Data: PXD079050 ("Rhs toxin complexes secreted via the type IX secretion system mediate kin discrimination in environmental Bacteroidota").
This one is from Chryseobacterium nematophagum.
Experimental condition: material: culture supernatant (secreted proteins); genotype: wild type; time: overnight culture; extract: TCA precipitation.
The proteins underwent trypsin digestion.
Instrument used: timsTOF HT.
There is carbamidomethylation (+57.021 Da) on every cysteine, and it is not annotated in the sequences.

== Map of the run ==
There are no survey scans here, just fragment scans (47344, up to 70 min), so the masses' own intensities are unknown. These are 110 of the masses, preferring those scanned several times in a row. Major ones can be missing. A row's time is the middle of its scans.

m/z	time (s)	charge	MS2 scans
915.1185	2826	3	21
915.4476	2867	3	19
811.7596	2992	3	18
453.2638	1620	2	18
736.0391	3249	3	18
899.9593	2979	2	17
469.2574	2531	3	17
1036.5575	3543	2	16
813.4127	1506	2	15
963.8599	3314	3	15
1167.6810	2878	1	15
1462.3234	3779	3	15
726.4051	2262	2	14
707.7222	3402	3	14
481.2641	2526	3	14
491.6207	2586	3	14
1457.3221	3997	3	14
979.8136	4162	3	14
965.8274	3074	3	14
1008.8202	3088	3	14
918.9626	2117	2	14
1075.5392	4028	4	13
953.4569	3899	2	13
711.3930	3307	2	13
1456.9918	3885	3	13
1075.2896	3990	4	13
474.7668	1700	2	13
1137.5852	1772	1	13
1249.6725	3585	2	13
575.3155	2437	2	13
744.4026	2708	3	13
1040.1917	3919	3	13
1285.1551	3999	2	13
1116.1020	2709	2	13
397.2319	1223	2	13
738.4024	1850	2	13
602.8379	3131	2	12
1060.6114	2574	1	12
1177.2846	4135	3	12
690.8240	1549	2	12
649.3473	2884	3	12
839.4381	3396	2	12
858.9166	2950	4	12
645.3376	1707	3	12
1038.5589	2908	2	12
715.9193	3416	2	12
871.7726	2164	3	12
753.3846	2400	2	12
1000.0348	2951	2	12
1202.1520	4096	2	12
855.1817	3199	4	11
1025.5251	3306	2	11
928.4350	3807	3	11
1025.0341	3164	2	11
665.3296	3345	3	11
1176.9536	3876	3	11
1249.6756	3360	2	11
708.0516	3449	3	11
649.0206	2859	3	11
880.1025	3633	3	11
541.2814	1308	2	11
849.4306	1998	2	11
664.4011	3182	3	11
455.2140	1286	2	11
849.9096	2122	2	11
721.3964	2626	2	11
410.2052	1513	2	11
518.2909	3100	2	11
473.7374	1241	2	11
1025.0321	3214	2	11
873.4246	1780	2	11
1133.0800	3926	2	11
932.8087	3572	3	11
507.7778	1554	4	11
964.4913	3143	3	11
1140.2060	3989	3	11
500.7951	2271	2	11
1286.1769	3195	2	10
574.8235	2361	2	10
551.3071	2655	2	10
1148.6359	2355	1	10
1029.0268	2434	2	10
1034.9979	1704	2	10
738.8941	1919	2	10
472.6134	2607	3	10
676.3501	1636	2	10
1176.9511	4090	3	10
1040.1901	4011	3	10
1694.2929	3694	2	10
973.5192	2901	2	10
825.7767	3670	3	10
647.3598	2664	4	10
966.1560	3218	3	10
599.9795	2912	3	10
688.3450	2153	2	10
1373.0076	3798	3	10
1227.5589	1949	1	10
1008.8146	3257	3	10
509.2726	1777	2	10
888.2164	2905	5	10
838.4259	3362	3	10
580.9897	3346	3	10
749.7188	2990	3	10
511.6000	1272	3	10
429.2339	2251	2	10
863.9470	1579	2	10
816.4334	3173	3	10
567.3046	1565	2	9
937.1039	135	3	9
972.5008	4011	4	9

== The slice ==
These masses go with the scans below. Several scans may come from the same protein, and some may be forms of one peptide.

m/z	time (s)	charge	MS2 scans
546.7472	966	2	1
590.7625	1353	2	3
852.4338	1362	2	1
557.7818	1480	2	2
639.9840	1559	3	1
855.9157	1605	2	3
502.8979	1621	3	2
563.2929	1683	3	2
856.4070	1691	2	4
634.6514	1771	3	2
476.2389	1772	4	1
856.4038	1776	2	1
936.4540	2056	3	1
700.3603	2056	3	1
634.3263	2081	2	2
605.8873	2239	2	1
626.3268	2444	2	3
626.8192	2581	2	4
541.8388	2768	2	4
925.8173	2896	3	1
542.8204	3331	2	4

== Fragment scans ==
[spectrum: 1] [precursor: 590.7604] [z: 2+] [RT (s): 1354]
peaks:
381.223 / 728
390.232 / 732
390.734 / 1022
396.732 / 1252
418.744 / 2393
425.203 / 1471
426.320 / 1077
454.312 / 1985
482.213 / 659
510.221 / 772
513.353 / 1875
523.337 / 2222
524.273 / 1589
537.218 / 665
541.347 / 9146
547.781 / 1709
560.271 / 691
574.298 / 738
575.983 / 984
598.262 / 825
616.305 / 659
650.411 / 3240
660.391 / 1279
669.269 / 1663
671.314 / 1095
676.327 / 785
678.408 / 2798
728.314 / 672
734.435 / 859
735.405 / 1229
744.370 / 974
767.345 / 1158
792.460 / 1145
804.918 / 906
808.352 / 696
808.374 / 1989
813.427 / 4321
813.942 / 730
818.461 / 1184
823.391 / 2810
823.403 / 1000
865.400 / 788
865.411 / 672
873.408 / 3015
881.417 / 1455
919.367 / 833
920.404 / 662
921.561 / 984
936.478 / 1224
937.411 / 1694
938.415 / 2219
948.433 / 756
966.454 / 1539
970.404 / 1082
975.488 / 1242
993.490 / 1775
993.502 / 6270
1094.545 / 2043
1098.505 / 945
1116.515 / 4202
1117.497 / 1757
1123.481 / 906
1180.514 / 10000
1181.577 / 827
Peptide call: GWEHM(ox)VYDK
ID confidence: very likely, 90%
Peak assignments: {"p": 1180.514, "y7-CH4SO": 873.408, "y6": 808.374, "y7": 937.411, "y4": 524.273, "y3": 425.203, "y5": 671.314, "b8-CH4SO": 970.404, "y6-CH4SO": 744.370, "y8": 1123.481, "b7": 919.367}
Probable second peptide in the scan: RVVVSHTGIFRDEEK/3 at m/z 591.32, with b4 454.312, b5 541.347, y5 676.327, b6 678.408, y6 823.391, y7 936.478, y8 993.502, y9 1094.545

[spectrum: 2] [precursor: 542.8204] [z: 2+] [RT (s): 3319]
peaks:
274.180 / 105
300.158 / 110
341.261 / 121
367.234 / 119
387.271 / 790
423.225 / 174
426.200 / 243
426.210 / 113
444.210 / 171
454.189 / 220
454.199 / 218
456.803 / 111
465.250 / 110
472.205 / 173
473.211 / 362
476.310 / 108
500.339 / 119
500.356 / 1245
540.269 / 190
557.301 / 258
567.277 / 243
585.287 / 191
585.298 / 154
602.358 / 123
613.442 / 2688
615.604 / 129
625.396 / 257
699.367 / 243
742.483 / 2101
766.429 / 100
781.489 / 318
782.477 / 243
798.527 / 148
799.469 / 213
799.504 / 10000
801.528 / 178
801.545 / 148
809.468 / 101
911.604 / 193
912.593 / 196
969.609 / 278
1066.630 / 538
Peptide call: N(deam)GIGQ(deam)LLLVR
ID confidence: near certain, 99%
Peak assignments: {"y7": 799.504, "y5": 613.442, "y6": 742.483, "y4": 500.356, "y3": 387.271, "y9": 969.609, "b6-H2O": 567.277, "y7-NH3": 782.477, "b5-H2O": 454.189, "y8": 912.593, "b6": 585.287, "b5": 472.205, "a5": 444.210, "y8 2+": 456.803, "int. IGQ(deam)": 300.158}

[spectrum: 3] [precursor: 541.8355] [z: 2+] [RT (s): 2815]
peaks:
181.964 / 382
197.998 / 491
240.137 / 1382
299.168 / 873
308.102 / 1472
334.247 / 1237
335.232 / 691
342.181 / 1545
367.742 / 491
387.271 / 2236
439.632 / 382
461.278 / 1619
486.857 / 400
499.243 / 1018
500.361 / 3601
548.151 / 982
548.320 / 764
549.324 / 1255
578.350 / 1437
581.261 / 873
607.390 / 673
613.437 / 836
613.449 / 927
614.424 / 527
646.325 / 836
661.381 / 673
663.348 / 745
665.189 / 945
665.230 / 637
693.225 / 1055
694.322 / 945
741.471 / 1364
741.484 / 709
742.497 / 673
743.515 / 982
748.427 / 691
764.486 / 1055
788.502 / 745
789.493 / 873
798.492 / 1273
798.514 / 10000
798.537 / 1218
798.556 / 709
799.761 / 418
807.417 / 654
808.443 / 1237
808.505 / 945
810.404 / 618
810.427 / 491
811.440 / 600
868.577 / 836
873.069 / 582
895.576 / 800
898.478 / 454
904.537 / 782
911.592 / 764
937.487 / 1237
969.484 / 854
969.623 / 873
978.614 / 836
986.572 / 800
Compared with scan 2, this peptide measures about 1.97 Da lighter. The peaks in common include scan 2's y3, y4 and y5.
Peptide call: NGIGQLLLVR
ID confidence: near certain, 99%
Peak assignments: {"y7": 798.514, "y4": 500.361, "y3": 387.271, "b4": 342.181, "int. IGQ": 299.168, "y5": 613.437, "y8": 911.592, "y6": 741.484}

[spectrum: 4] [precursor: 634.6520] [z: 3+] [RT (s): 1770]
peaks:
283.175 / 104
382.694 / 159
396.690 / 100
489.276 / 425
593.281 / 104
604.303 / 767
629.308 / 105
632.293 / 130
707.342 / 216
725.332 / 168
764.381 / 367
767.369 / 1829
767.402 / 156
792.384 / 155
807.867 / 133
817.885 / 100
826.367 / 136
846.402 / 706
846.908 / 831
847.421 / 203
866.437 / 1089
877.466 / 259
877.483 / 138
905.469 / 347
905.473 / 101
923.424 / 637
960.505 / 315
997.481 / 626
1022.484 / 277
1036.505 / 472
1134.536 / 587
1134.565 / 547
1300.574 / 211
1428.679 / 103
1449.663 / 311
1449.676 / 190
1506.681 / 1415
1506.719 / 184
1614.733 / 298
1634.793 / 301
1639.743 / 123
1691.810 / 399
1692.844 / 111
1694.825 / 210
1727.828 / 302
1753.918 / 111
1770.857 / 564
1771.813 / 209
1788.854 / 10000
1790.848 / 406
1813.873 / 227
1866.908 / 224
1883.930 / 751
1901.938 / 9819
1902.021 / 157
Peptide call: LPGKGWEHMVYDKADR
ID confidence: near certain, 99%
Peak assignments: {"y15": 1788.854, "p": 1901.938, "y6": 767.369, "y12": 1506.681, "y7": 866.437, "y14 2+ iso1": 846.908, "y5": 604.303, "y14 2+": 846.402, "y8": 997.481, "y9": 1134.536, "y15-H2O": 1770.857, "b9": 1036.505, "y4": 489.276, "y14": 1691.810, "b8": 905.469, "y11": 1449.663, "b15": 1727.828, "y13": 1634.793, "a8": 877.466, "b12 2+": 707.342, "y15-NH3": 1771.813, "y11 2+": 725.332, "y10 2+": 632.293, "int. PGK": 283.175, "y13 2+": 817.885}

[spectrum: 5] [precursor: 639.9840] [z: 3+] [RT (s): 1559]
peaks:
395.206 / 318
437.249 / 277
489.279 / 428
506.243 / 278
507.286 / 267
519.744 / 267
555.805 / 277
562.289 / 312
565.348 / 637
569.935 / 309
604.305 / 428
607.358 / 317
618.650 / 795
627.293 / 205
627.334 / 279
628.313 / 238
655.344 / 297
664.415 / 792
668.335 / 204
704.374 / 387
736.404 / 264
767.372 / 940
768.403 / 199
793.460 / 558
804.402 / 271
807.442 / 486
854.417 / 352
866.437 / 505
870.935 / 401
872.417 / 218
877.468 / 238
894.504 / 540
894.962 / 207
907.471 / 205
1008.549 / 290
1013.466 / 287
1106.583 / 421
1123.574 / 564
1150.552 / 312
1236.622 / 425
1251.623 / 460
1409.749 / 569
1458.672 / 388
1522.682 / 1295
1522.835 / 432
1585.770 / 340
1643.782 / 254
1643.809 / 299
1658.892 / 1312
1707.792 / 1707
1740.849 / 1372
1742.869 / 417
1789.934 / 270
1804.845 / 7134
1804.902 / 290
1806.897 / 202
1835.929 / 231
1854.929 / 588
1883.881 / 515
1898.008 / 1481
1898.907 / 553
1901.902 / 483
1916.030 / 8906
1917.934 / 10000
Relative to scan 4, this peptide measures about 16.00 Da heavier. The peaks in common include that scan's y4, y5, y6 and y7. Moved by the same mass: that scan's y8 to 1013.466, y12 to 1522.682, y14 to 1707.792, y15 to 1804.845.
Peptide call: LPGKGWEHM(ox)VYDKADR
ID confidence: near certain, 99%
Peak assignments: {"p": 1917.934, "y15": 1804.845, "y14": 1707.792, "y15-CH4SO": 1740.849, "y12": 1522.682, "y6": 767.372, "p-CH4SO 3+": 618.650, "y7": 866.437, "y4": 489.279, "y5": 604.305, "y12-CH4SO": 1458.672, "y14 3+": 569.935, "y8": 1013.466, "b15 2+": 872.417, "b7": 768.403}
Probable second peptide in the scan: KEHLVEATNTEVKVYR/3 at m/z 639.34, with b3 395.206, y3 437.249, y4 565.348, b5 607.358, y5 664.415, b6 736.404, y6 793.460, b7 807.442, y7 894.504, y8 1008.549, b10 1123.574, y14 1658.892

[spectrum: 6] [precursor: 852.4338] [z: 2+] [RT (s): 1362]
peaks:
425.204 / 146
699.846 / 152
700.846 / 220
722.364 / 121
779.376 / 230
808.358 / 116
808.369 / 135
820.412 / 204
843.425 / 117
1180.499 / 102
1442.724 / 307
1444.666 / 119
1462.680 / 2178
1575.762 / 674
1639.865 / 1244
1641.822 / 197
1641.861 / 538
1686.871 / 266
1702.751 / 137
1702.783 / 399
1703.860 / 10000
Against scan 1, this peptide measures about 523.35 Da heavier. The peaks in common include that scan's y3 and y6. Moved by the same mass: that scan's b7 to 1442.724 (b12 here).
Peptide call: KLPGKGWEHM(ox)VYDK
ID confidence: near certain, 99%
Peak assignments: {"p": 1703.860, "y12": 1462.680, "y13": 1575.762, "b12": 1442.724, "b13 2+": 779.376, "y3": 425.204, "y6": 808.369, "y12-H2O": 1444.666, "p-H2O 2+": 843.425, "y9": 1180.499}

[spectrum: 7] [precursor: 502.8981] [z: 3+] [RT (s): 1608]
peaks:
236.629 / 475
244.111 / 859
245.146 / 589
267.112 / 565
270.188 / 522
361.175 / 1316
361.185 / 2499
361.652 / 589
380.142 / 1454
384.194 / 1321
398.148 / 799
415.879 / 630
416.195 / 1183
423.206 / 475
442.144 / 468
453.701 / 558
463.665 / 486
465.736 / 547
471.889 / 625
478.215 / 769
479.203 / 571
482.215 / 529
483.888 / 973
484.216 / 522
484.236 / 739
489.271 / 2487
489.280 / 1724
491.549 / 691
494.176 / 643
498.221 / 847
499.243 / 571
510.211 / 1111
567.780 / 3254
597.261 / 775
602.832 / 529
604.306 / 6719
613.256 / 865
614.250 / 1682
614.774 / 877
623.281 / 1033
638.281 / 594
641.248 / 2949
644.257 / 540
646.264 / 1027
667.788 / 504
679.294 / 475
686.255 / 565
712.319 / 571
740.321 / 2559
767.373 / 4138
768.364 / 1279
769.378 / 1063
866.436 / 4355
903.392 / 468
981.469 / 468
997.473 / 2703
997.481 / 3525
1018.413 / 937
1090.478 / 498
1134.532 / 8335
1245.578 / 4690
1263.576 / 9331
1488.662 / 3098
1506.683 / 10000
Against scan 4, the neutral mass is about 395.26 Da lighter. Recurring here: scan 4's y4, y5, y6, y7, y8 and y9. Moved by the same mass: scan 4's b8 to 510.211 (b4 here), b9 to 641.248 (b5 here).
Peptide call: GWEHMVYDKADR
ID confidence: near certain, 99%
Peak assignments: {"p": 1506.683, "y10": 1263.576, "y9": 1134.532, "y5": 604.306, "y10-H2O": 1245.578, "y7": 866.436, "y6": 767.373, "y8": 997.481, "y9 2+": 567.780, "b5": 641.248, "b6": 740.321, "y3": 361.185, "y4": 489.280, "int. EHM-H2O": 380.142, "y6 2+": 384.194, "b4": 510.211, "y10-H2O 2+": 623.281, "b8": 1018.413, "a5": 613.256, "b2": 244.111, "int. EHM": 398.148, "y4 2+": 245.146, "b6-H2O 2+": 361.652, "y8 2+": 499.243, "int. EH": 267.112, "a4": 482.215, "y4-NH3 2+": 236.629, "b7": 903.392}

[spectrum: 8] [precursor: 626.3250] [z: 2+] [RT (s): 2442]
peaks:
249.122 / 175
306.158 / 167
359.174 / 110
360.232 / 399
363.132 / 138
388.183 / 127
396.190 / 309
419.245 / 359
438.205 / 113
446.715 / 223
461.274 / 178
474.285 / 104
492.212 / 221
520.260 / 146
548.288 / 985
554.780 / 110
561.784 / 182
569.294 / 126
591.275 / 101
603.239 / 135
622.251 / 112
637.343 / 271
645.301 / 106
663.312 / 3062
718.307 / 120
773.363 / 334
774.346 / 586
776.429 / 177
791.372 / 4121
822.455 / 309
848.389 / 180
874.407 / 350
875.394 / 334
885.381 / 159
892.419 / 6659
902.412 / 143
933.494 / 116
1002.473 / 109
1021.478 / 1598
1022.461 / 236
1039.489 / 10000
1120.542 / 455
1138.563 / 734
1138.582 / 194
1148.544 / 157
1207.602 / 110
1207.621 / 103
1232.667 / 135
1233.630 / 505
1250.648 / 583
Peptide call: LVFTQDELMR
ID confidence: near certain, 99%
Peak assignments: {"y8": 1039.489, "y7": 892.419, "y6": 791.372, "y5": 663.312, "y8-H2O": 1021.478, "y4": 548.288, "y9": 1138.563, "y6-NH3": 774.346, "y9-H2O": 1120.542, "b3": 360.232, "y3": 419.245, "y7-H2O": 874.407, "y6-H2O": 773.363, "y7-NH3": 875.394, "y6 2+": 396.190, "y8-NH3": 1022.461, "y7 2+": 446.715, "int. FTQD": 492.212, "b4": 461.274, "int. FT": 249.122, "y2": 306.158, "y7-NH3 2+": 438.205, "y5-H2O": 645.301}

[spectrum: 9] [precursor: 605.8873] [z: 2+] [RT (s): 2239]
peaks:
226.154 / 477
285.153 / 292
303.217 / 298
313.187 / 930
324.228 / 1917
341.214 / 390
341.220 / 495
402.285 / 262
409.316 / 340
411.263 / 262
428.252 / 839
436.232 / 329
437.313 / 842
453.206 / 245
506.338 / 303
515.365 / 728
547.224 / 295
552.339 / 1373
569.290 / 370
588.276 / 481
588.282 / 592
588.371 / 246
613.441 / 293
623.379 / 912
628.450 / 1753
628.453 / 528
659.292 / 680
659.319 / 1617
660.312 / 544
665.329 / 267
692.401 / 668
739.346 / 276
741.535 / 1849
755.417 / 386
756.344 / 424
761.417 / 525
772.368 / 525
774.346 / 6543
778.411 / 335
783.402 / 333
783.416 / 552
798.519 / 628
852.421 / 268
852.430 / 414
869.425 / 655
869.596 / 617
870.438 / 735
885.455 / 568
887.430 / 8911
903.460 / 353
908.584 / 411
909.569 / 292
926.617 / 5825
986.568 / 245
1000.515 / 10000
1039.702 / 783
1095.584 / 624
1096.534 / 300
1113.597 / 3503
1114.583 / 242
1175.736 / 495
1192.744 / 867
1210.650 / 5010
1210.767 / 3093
Relative to scan 3, this peptide measures about 128.10 Da heavier. Moved by the same mass: scan 3's y3 to 515.365 (y4 here), y4 to 628.450 (y5 here), y5 to 741.535 (y6 here), y6 to 869.596 (y7 here), y7 to 926.617 (y8 here).
Peptide call: NGIGQLLLVRK
ID confidence: near certain, 99%
Peak assignments: {"y8": 926.617, "p": 1210.767, "y6": 741.535, "y5": 628.450, "y9": 1039.702, "y4": 515.365, "y7": 869.596, "y2": 303.217, "b3": 285.153, "y3": 402.285, "b5-NH3": 453.206}

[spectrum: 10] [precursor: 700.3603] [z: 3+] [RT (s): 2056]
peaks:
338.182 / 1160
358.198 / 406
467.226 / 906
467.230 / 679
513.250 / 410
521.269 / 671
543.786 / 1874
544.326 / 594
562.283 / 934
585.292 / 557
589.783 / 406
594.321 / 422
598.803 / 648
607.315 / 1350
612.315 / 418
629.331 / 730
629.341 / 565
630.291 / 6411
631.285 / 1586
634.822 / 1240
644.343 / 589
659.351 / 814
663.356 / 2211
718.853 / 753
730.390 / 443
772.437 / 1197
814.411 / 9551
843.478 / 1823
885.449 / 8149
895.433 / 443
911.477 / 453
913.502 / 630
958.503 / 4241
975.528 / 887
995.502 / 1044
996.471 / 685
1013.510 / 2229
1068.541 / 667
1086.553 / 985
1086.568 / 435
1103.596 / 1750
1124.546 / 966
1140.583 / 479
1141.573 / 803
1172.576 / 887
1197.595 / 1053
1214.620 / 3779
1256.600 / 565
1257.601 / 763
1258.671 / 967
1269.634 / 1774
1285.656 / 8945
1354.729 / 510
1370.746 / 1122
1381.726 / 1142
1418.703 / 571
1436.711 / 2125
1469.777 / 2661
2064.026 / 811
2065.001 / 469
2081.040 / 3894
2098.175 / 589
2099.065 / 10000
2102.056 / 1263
Peptide call: KKTWDLADQQALAYEYR
ID confidence: near certain, 99%
Peak assignments: {"p": 2099.065, "y6": 814.411, "b11": 1285.656, "y7": 885.449, "y4": 630.291, "b8": 958.503, "b10": 1214.620, "b13": 1469.777, "y8": 1013.510, "b9 2+": 543.786, "b7": 843.478, "b11-NH3 2+": 634.822, "b6": 772.437, "y2": 338.182, "b12-NH3": 1381.726, "b10-NH3": 1197.595, "y8-H2O": 995.502, "b9": 1086.553, "y9-NH3": 1124.546, "y9-H2O 2+": 562.283, "y3": 467.226, "b5": 659.351, "y9": 1141.573, "y10 iso1": 1257.601, "y8-NH3": 996.471, "b9-H2O": 1068.541, "b10-H2O 2+": 598.803, "b4": 544.326, "y10": 1256.600}

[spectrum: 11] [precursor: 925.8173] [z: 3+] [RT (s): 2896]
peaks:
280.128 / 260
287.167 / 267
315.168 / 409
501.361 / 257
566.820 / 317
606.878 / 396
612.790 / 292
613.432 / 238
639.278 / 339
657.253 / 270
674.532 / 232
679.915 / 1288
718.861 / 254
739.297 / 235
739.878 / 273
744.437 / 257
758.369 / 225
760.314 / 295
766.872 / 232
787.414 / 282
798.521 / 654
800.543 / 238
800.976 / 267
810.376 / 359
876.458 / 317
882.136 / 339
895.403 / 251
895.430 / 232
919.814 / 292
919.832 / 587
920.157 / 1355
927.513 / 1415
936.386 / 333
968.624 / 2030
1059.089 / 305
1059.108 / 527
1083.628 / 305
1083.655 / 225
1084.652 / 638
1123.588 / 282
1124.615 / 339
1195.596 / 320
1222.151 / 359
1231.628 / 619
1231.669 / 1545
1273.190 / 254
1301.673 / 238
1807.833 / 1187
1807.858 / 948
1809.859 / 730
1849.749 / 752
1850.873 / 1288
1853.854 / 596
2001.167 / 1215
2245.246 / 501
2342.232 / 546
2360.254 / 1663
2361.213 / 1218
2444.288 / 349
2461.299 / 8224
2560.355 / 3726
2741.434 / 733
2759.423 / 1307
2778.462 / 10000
Peptide call: NTVTDEDGNKTIEFKN(deam)GIGQLLLVR
ID confidence: near certain, 99%
Peak assignments: {"y22": 2461.299, "y23": 2560.355, "y9": 968.624, "y21": 2360.254, "p-NH3 3+": 920.157, "y12 2+": 679.915, "y18": 2001.167, "b16": 1807.833, "y7": 798.521, "y21-H2O": 2342.232, "y20": 2245.246, "b3": 315.168, "y22-H2O 2+": 1222.151, "y22-NH3": 2444.288, "p-H2O 3+": 919.814, "a3": 287.167, "y14 2+": 800.976, "y13 2+": 744.437, "b16-H2O 2+": 895.403, "y5": 613.432, "y10": 1083.655}

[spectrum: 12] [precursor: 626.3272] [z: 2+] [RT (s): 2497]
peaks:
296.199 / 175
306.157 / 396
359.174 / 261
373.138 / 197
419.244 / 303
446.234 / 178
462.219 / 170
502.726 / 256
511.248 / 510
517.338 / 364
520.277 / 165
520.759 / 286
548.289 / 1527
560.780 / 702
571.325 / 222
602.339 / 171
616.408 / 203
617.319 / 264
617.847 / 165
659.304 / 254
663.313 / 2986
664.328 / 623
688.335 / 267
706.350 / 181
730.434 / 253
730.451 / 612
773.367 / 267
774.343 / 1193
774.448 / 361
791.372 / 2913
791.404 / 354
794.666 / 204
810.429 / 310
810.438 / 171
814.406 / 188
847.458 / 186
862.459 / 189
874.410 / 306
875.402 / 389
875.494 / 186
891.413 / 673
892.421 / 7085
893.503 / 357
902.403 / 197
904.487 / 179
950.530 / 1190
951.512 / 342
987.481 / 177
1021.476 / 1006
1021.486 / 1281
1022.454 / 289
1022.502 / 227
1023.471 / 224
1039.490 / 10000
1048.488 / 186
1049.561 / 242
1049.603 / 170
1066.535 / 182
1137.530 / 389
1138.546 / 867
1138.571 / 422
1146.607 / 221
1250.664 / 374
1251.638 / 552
Same precursor as scan 8. Shared peaks include that scan's y2, y3, y4, y5, y6, y7 and y8.
Peptide call: LVFTQDELMR
ID confidence: near certain, 99%
Peak assignments: {"y8": 1039.490, "y7": 892.421, "y5": 663.313, "y6": 791.372, "y4": 548.289, "y6-NH3": 774.343, "y8-H2O": 1021.476, "y9-H2O 2+": 560.780, "p": 1251.638, "y2": 306.157, "y7-H2O": 874.410, "y3": 419.244, "y8-NH3": 1022.454, "y6-H2O": 773.367, "p-H2O 2+": 617.319, "b5-H2O": 571.325, "int. QDE": 373.138}

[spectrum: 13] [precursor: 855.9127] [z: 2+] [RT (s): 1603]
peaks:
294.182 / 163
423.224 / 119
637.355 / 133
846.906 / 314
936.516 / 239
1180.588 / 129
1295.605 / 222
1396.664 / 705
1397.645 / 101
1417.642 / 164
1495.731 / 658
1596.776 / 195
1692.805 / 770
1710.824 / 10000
Peptide call: NTVTDEDGNKTIEFK
ID confidence: near certain, 99%
Peak assignments: {"p": 1710.824, "y12": 1396.664, "y13": 1495.731, "p-H2O 2+": 846.906, "y8": 936.516, "y11": 1295.605, "y14": 1596.776, "b13": 1417.642, "y2": 294.182, "y5": 637.355, "y10": 1180.588, "y3": 423.224}

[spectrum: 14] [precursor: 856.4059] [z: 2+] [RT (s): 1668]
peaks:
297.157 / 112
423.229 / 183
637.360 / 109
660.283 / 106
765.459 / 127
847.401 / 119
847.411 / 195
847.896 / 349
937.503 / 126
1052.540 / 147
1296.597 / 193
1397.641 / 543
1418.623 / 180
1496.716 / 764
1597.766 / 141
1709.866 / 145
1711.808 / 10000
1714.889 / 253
Relative to scan 13, this peptide measures about 0.99 Da heavier. Recurring here: scan 13's y3 and y5. Shifted by that mass: that scan's b13 to 1418.623, y8 to 937.503, y11 to 1296.597, y12 to 1397.641, y13 to 1496.716.
Peptide call: NTVTDEDGN(deam)KTIEFK
ID confidence: very likely, 95%
Peak assignments: {"p": 1711.808, "y13": 1496.716, "y12": 1397.641, "p-NH3 2+": 847.896, "y11": 1296.597, "y3": 423.229, "b13": 1418.623, "y9": 1052.540, "y14": 1597.766, "y6": 765.459, "y8": 937.503, "p-H2O 2+": 847.401, "b3-H2O": 297.157, "y5": 637.360, "b6": 660.283}

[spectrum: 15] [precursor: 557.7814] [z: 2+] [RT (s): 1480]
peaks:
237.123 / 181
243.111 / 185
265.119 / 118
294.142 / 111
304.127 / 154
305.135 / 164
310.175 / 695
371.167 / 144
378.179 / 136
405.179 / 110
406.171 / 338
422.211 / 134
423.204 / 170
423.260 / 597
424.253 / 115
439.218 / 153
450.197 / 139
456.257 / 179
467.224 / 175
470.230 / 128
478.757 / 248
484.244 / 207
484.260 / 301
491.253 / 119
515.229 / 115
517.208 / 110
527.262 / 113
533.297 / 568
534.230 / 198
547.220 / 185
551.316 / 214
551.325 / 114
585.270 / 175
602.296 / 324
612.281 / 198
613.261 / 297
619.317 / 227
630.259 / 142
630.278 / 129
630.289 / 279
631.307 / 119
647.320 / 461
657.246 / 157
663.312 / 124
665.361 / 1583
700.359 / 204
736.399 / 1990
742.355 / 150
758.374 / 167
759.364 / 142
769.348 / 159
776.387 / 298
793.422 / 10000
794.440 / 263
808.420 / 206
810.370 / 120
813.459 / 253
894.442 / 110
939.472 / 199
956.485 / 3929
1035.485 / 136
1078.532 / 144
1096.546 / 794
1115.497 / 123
Peptide call: GTYGANQLYK
ID confidence: near certain, 99%
Peak assignments: {"y7": 793.422, "y8": 956.485, "y6": 736.399, "y5": 665.361, "y2": 310.175, "y3": 423.260, "int. YGAN": 406.171, "y7-NH3": 776.387, "y4": 551.316, "int. NQ": 243.111, "b6-NH3": 547.220, "int. TY-CO": 237.123, "b3-H2O": 304.127, "int. GANQ": 371.167, "b5": 450.197, "y8-NH3 2+": 470.230, "int. TY": 265.119, "a3": 294.142}

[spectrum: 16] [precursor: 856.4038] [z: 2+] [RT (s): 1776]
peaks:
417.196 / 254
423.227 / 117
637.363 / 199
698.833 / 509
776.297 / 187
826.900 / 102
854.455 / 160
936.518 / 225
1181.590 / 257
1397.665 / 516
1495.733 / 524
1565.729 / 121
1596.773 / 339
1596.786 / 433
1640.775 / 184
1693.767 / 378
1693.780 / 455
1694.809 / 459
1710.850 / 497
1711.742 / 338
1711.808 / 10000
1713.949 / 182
Against scan 13, the neutral mass is about 0.98 Da heavier. Shared peaks include scan 13's y3, y5, y8, y13 and y14.
Peptide call: N(deam)TVTDEDGNKTIEFK
ID confidence: very likely, 90%
Peak assignments: {"p": 1711.808, "y13": 1495.733, "y12 2+": 698.833, "y14": 1596.773, "b4": 417.196, "y8": 936.518, "y5": 637.363, "b7": 776.297, "y3": 423.227}

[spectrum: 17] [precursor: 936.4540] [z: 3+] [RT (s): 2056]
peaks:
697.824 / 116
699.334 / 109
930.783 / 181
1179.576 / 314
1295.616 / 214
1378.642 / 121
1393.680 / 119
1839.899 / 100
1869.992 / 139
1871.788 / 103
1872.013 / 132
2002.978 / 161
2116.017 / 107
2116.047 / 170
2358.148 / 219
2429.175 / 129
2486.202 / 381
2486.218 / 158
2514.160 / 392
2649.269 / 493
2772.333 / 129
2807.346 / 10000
Compared with scan 15, this peptide measures about 1692.79 Da heavier. Shifted by that mass: scan 15's y2 to 2002.978 (y17 here), y3 to 2116.047 (y18 here), y5 to 2358.148 (y20 here), y6 to 2429.175 (y21 here), y7 to 2486.202 (y22 here).
Peptide call: GTYGANQLYKN(deam)TVTDEDGNKTIEFK
ID confidence: likely, 75%
Peak assignments: {"p": 2807.346, "y23": 2649.269, "b23": 2514.160, "y22": 2486.202, "y20 2+": 1179.576, "y20": 2358.148, "y11": 1295.616, "p-NH3 3+": 930.783, "y18": 2116.047, "y17": 2002.978, "y21": 2429.175, "y12-H2O": 1378.642, "b13-H2O": 1393.680, "y16": 1839.899}

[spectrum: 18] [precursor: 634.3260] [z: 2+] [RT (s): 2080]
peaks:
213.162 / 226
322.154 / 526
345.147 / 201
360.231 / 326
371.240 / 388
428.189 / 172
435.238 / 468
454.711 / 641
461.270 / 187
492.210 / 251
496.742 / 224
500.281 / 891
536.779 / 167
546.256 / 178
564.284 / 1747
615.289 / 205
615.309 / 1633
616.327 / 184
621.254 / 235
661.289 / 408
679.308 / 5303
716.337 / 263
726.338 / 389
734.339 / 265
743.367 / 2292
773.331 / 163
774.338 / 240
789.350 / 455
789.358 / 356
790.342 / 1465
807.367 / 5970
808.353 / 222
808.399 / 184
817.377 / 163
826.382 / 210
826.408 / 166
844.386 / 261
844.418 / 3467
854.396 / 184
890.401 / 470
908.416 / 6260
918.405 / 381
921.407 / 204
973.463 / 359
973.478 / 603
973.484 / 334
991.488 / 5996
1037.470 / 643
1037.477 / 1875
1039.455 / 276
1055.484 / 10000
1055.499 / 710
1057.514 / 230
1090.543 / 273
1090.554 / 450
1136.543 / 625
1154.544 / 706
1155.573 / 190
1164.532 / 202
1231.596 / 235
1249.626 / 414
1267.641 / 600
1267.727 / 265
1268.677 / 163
Compared with scan 12, the neutral mass is about 16.00 Da heavier. Moved by the same mass: that scan's y2 to 322.154, y3 to 435.238, y4 to 564.284, y5 to 679.308, y6 to 807.367.
Peptide call: LVFTQDELM(ox)R
ID confidence: near certain, 99%
Peak assignments: {"y8": 1055.484, "y7": 908.416, "y8-CH4SO": 991.488, "y6": 807.367, "y5": 679.308, "y7-CH4SO": 844.418, "y6-CH4SO": 743.367, "y4": 564.284, "y5-CH4SO": 615.309, "y6-NH3": 790.342, "y4-CH4SO": 500.281, "y9": 1154.544, "y8-H2O": 1037.470, "y7 2+": 454.711, "y9-H2O": 1136.543, "p": 1267.641, "y2": 322.154, "y7-H2O": 890.401, "y3": 435.238, "y9-CH4SO": 1090.554, "y3-CH4SO": 371.240, "y6-H2O": 789.358, "b3": 360.231, "int. FTQD": 492.210, "b2": 213.162}

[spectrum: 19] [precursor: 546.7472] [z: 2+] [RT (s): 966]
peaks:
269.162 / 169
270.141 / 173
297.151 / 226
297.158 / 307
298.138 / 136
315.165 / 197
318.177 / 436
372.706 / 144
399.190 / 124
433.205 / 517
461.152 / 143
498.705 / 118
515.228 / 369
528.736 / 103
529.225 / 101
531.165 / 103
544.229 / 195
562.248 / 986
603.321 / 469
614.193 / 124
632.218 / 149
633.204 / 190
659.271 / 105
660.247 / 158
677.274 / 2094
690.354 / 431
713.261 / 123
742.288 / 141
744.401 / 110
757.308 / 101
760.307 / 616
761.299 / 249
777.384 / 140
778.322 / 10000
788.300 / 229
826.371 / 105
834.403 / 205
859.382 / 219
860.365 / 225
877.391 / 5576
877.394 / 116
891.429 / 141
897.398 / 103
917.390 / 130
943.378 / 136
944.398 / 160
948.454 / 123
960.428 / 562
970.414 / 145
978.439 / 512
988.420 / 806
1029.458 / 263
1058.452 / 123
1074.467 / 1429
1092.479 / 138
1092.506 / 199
Relative to scan 13, this peptide measures about 618.33 Da lighter. Shifted by that mass: scan 13's y8 to 318.177 (y3 here), y10 to 562.248 (y5 here), y11 to 677.274 (y6 here), y12 to 778.322 (y7 here), y13 to 877.391 (y8 here).
Peptide call: NTVTDEDGNK
ID confidence: near certain, 99%
Peak assignments: {"y7": 778.322, "y8": 877.391, "y6": 677.274, "y5": 562.248, "y7-H2O": 760.307, "y9-H2O": 960.428, "y4": 433.205, "y9": 978.439, "y3": 318.177, "b3-H2O": 297.158, "y7-NH3": 761.299, "y8-NH3": 860.365, "y8-H2O": 859.382, "b3": 315.165, "y6-NH3": 660.247, "int. TDED": 461.152, "p": 1092.479, "b3-NH3": 298.138, "b4-NH3": 399.190, "b7-H2O": 757.308}

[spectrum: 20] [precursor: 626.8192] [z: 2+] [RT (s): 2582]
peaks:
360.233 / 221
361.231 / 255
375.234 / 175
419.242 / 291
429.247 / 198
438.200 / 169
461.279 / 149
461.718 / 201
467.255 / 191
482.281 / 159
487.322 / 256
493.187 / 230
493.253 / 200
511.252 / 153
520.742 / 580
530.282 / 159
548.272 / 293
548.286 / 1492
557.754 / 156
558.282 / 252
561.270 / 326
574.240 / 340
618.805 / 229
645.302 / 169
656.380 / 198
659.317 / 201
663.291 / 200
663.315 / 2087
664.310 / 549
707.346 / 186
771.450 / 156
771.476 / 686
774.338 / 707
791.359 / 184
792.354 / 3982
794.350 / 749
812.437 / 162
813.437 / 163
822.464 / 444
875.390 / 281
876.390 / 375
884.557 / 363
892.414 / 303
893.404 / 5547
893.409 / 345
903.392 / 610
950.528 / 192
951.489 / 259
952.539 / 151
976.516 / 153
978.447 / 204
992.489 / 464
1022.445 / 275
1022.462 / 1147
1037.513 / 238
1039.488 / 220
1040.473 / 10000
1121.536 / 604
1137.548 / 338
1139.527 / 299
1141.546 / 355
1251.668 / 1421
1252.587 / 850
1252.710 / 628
Relative to scan 12, this peptide measures about 0.98 Da heavier. The peaks in common include scan 12's y3, y4 and y5. Shifted by that mass: that scan's y6 to 792.354, y7 to 893.404, y8 to 1040.473.
Peptide call: LVFTQ(deam)DELMR
ID confidence: near certain, 99%
Peak assignments: {"y8": 1040.473, "y7": 893.404, "y6": 792.354, "y5": 663.315, "y4": 548.286, "y8-H2O": 1022.462, "y6-H2O": 774.338, "y9-H2O": 1121.536, "y8 2+": 520.742, "y7-NH3": 876.390, "y9-H2O 2+": 561.270, "y9": 1139.527, "y3": 419.242, "y7-H2O": 875.390, "b3": 360.233, "y7-H2O 2+": 438.200, "y5-H2O": 645.302, "y4-H2O": 530.282, "b4": 461.279}

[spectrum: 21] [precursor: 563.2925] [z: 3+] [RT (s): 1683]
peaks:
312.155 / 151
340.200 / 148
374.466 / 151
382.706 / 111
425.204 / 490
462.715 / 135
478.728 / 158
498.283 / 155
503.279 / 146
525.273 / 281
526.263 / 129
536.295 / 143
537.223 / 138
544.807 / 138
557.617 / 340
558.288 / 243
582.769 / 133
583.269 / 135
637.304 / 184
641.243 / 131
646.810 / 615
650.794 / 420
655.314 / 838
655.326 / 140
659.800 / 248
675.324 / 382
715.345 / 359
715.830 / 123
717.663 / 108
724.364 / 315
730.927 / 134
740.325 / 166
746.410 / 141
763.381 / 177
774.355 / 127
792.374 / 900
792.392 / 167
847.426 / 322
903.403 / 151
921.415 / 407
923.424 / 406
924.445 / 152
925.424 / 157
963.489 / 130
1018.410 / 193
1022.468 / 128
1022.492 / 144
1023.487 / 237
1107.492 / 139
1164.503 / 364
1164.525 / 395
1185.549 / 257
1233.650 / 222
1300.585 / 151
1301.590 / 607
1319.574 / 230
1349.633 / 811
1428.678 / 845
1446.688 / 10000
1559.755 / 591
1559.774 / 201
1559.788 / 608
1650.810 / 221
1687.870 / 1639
Against scan 6, the neutral mass is about 16.00 Da lighter. The peaks in common include scan 6's y3. Shifted by that mass: that scan's y6 to 792.374, y9 to 1164.525, y12 to 1446.688, y13 to 1559.774.
Peptide call: KLPGKGWEHMVYDK
ID confidence: near certain, 99%
Peak assignments: {"y12": 1446.688, "p": 1687.870, "y6": 792.374, "y12-H2O": 1428.678, "y5": 655.314, "y11": 1349.633, "y10 2+": 646.810, "y3": 425.204, "y7": 921.415, "y9": 1164.525, "y11 2+": 675.324, "p-NH3 3+": 557.617, "y13": 1559.774, "y5-H2O": 637.304, "y7-H2O": 903.403, "int. PGKG": 340.200, "int. PGKGWE": 655.326, "y8": 1107.492, "y9 2+ iso1": 583.269, "y9 2+": 582.769, "y6-H2O": 774.355}

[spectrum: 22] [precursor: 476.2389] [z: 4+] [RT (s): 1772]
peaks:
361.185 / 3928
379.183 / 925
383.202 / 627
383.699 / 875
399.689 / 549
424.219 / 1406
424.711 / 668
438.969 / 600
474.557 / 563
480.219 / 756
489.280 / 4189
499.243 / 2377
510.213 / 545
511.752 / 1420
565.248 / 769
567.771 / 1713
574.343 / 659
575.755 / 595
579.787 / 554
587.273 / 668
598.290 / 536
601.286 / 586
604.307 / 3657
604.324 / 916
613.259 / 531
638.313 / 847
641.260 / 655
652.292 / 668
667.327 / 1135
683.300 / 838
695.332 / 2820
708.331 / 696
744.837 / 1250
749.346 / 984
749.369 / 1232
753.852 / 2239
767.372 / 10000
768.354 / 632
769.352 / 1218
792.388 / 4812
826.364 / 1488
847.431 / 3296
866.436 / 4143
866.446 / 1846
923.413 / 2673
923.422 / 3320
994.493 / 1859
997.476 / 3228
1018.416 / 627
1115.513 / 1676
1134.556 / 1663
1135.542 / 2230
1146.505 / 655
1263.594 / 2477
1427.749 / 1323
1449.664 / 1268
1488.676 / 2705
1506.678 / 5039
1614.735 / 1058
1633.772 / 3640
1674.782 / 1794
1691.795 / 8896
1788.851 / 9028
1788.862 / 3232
Same neutral mass as scan 4, at another charge and at about the same time. The peaks in common include scan 4's y6, y7, y8, y9, y11, y12, y14 and y15.
Peptide call: LPGKGWEHMVYDKADR
ID confidence: near certain, 99%
Peak assignments: {"y6": 767.372, "y15": 1788.851, "y14": 1691.795, "y12": 1506.678, "y4": 489.280, "y7": 866.436, "y3": 361.185, "y5": 604.307, "y8": 997.476, "y12-H2O": 1488.676, "y10": 1263.594, "y8 2+": 499.243, "y12 2+": 753.852, "y14-NH3": 1674.782, "y9 2+": 567.771, "y9": 1134.556, "y11": 1449.664, "y12-H2O 2+": 744.837, "y6-H2O": 749.346, "y7-H2O 2+": 424.711, "y5-NH3": 587.273, "int. GWEH": 510.213}

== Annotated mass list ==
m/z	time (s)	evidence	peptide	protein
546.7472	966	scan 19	NTVTDEDGNK	RHS repeat-associated core domain-containing protein (A0A3M7L9P9)
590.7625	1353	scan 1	GWEHM(ox)VYDK	RHS repeat-associated core domain-containing protein (A0A3M7L9P9)
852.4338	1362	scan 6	KLPGKGWEHM(ox)VYDK	RHS repeat-associated core domain-containing protein (A0A3M7L9P9)
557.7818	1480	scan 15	GTYGANQLYK	RHS repeat-associated core domain-containing protein (A0A3M7L9P9)
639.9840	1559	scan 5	LPGKGWEHM(ox)VYDKADR	RHS repeat-associated core domain-containing protein (A0A3M7L9P9)
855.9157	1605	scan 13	NTVTDEDGNKTIEFK	RHS repeat-associated core domain-containing protein (A0A3M7L9P9)
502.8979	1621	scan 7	GWEHMVYDKADR	RHS repeat-associated core domain-containing protein (A0A3M7L9P9)
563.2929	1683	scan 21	KLPGKGWEHMVYDK	RHS repeat-associated core domain-containing protein (A0A3M7L9P9)
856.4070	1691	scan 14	NTVTDEDGN(deam)KTIEFK	RHS repeat-associated core domain-containing protein (A0A3M7L9P9)
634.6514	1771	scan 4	LPGKGWEHMVYDKADR	RHS repeat-associated core domain-containing protein (A0A3M7L9P9)
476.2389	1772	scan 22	LPGKGWEHMVYDKADR	RHS repeat-associated core domain-containing protein (A0A3M7L9P9)
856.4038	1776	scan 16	N(deam)TVTDEDGNKTIEFK	RHS repeat-associated core domain-containing protein (A0A3M7L9P9)
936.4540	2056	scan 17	GTYGANQLYKN(deam)TVTDEDGNKTIEFK (uncertain)	RHS repeat-associated core domain-containing protein (A0A3M7L9P9), if the peptide is right
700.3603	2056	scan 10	KKTWDLADQQALAYEYR	RHS repeat-associated core domain-containing protein (A0A3M7L9P9)
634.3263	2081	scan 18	LVFTQDELM(ox)R	RHS repeat-associated core domain-containing protein (A0A3M7L9P9)
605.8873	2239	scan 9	NGIGQLLLVRK	RHS repeat-associated core domain-containing protein (A0A3M7L9P9)
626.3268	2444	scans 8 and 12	LVFTQDELMR	RHS repeat-associated core domain-containing protein (A0A3M7L9P9)
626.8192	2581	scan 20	LVFTQ(deam)DELMR	RHS repeat-associated core domain-containing protein (A0A3M7L9P9)
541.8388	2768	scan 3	NGIGQLLLVR	RHS repeat-associated core domain-containing protein (A0A3M7L9P9)
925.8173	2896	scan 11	NTVTDEDGNKTIEFKN(deam)GIGQLLLVR	RHS repeat-associated core domain-containing protein (A0A3M7L9P9)
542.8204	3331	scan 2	N(deam)GIGQ(deam)LLLVR	RHS repeat-associated core domain-containing protein (A0A3M7L9P9)

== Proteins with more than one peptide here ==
- Scans 1, 2, 3, 4, 5, 6, 7, 8, 9, 10, 11, 12, 13, 14, 15, 16, 18, 19, 20, 21 and 22: 12 peptides of RHS repeat-associated core domain-containing protein (D1632_15395, A0A3M7L9P9). These scans cover residues 184-219, 250-266 and 277-303 of its 1097 residues. Scan 17 may belong here too.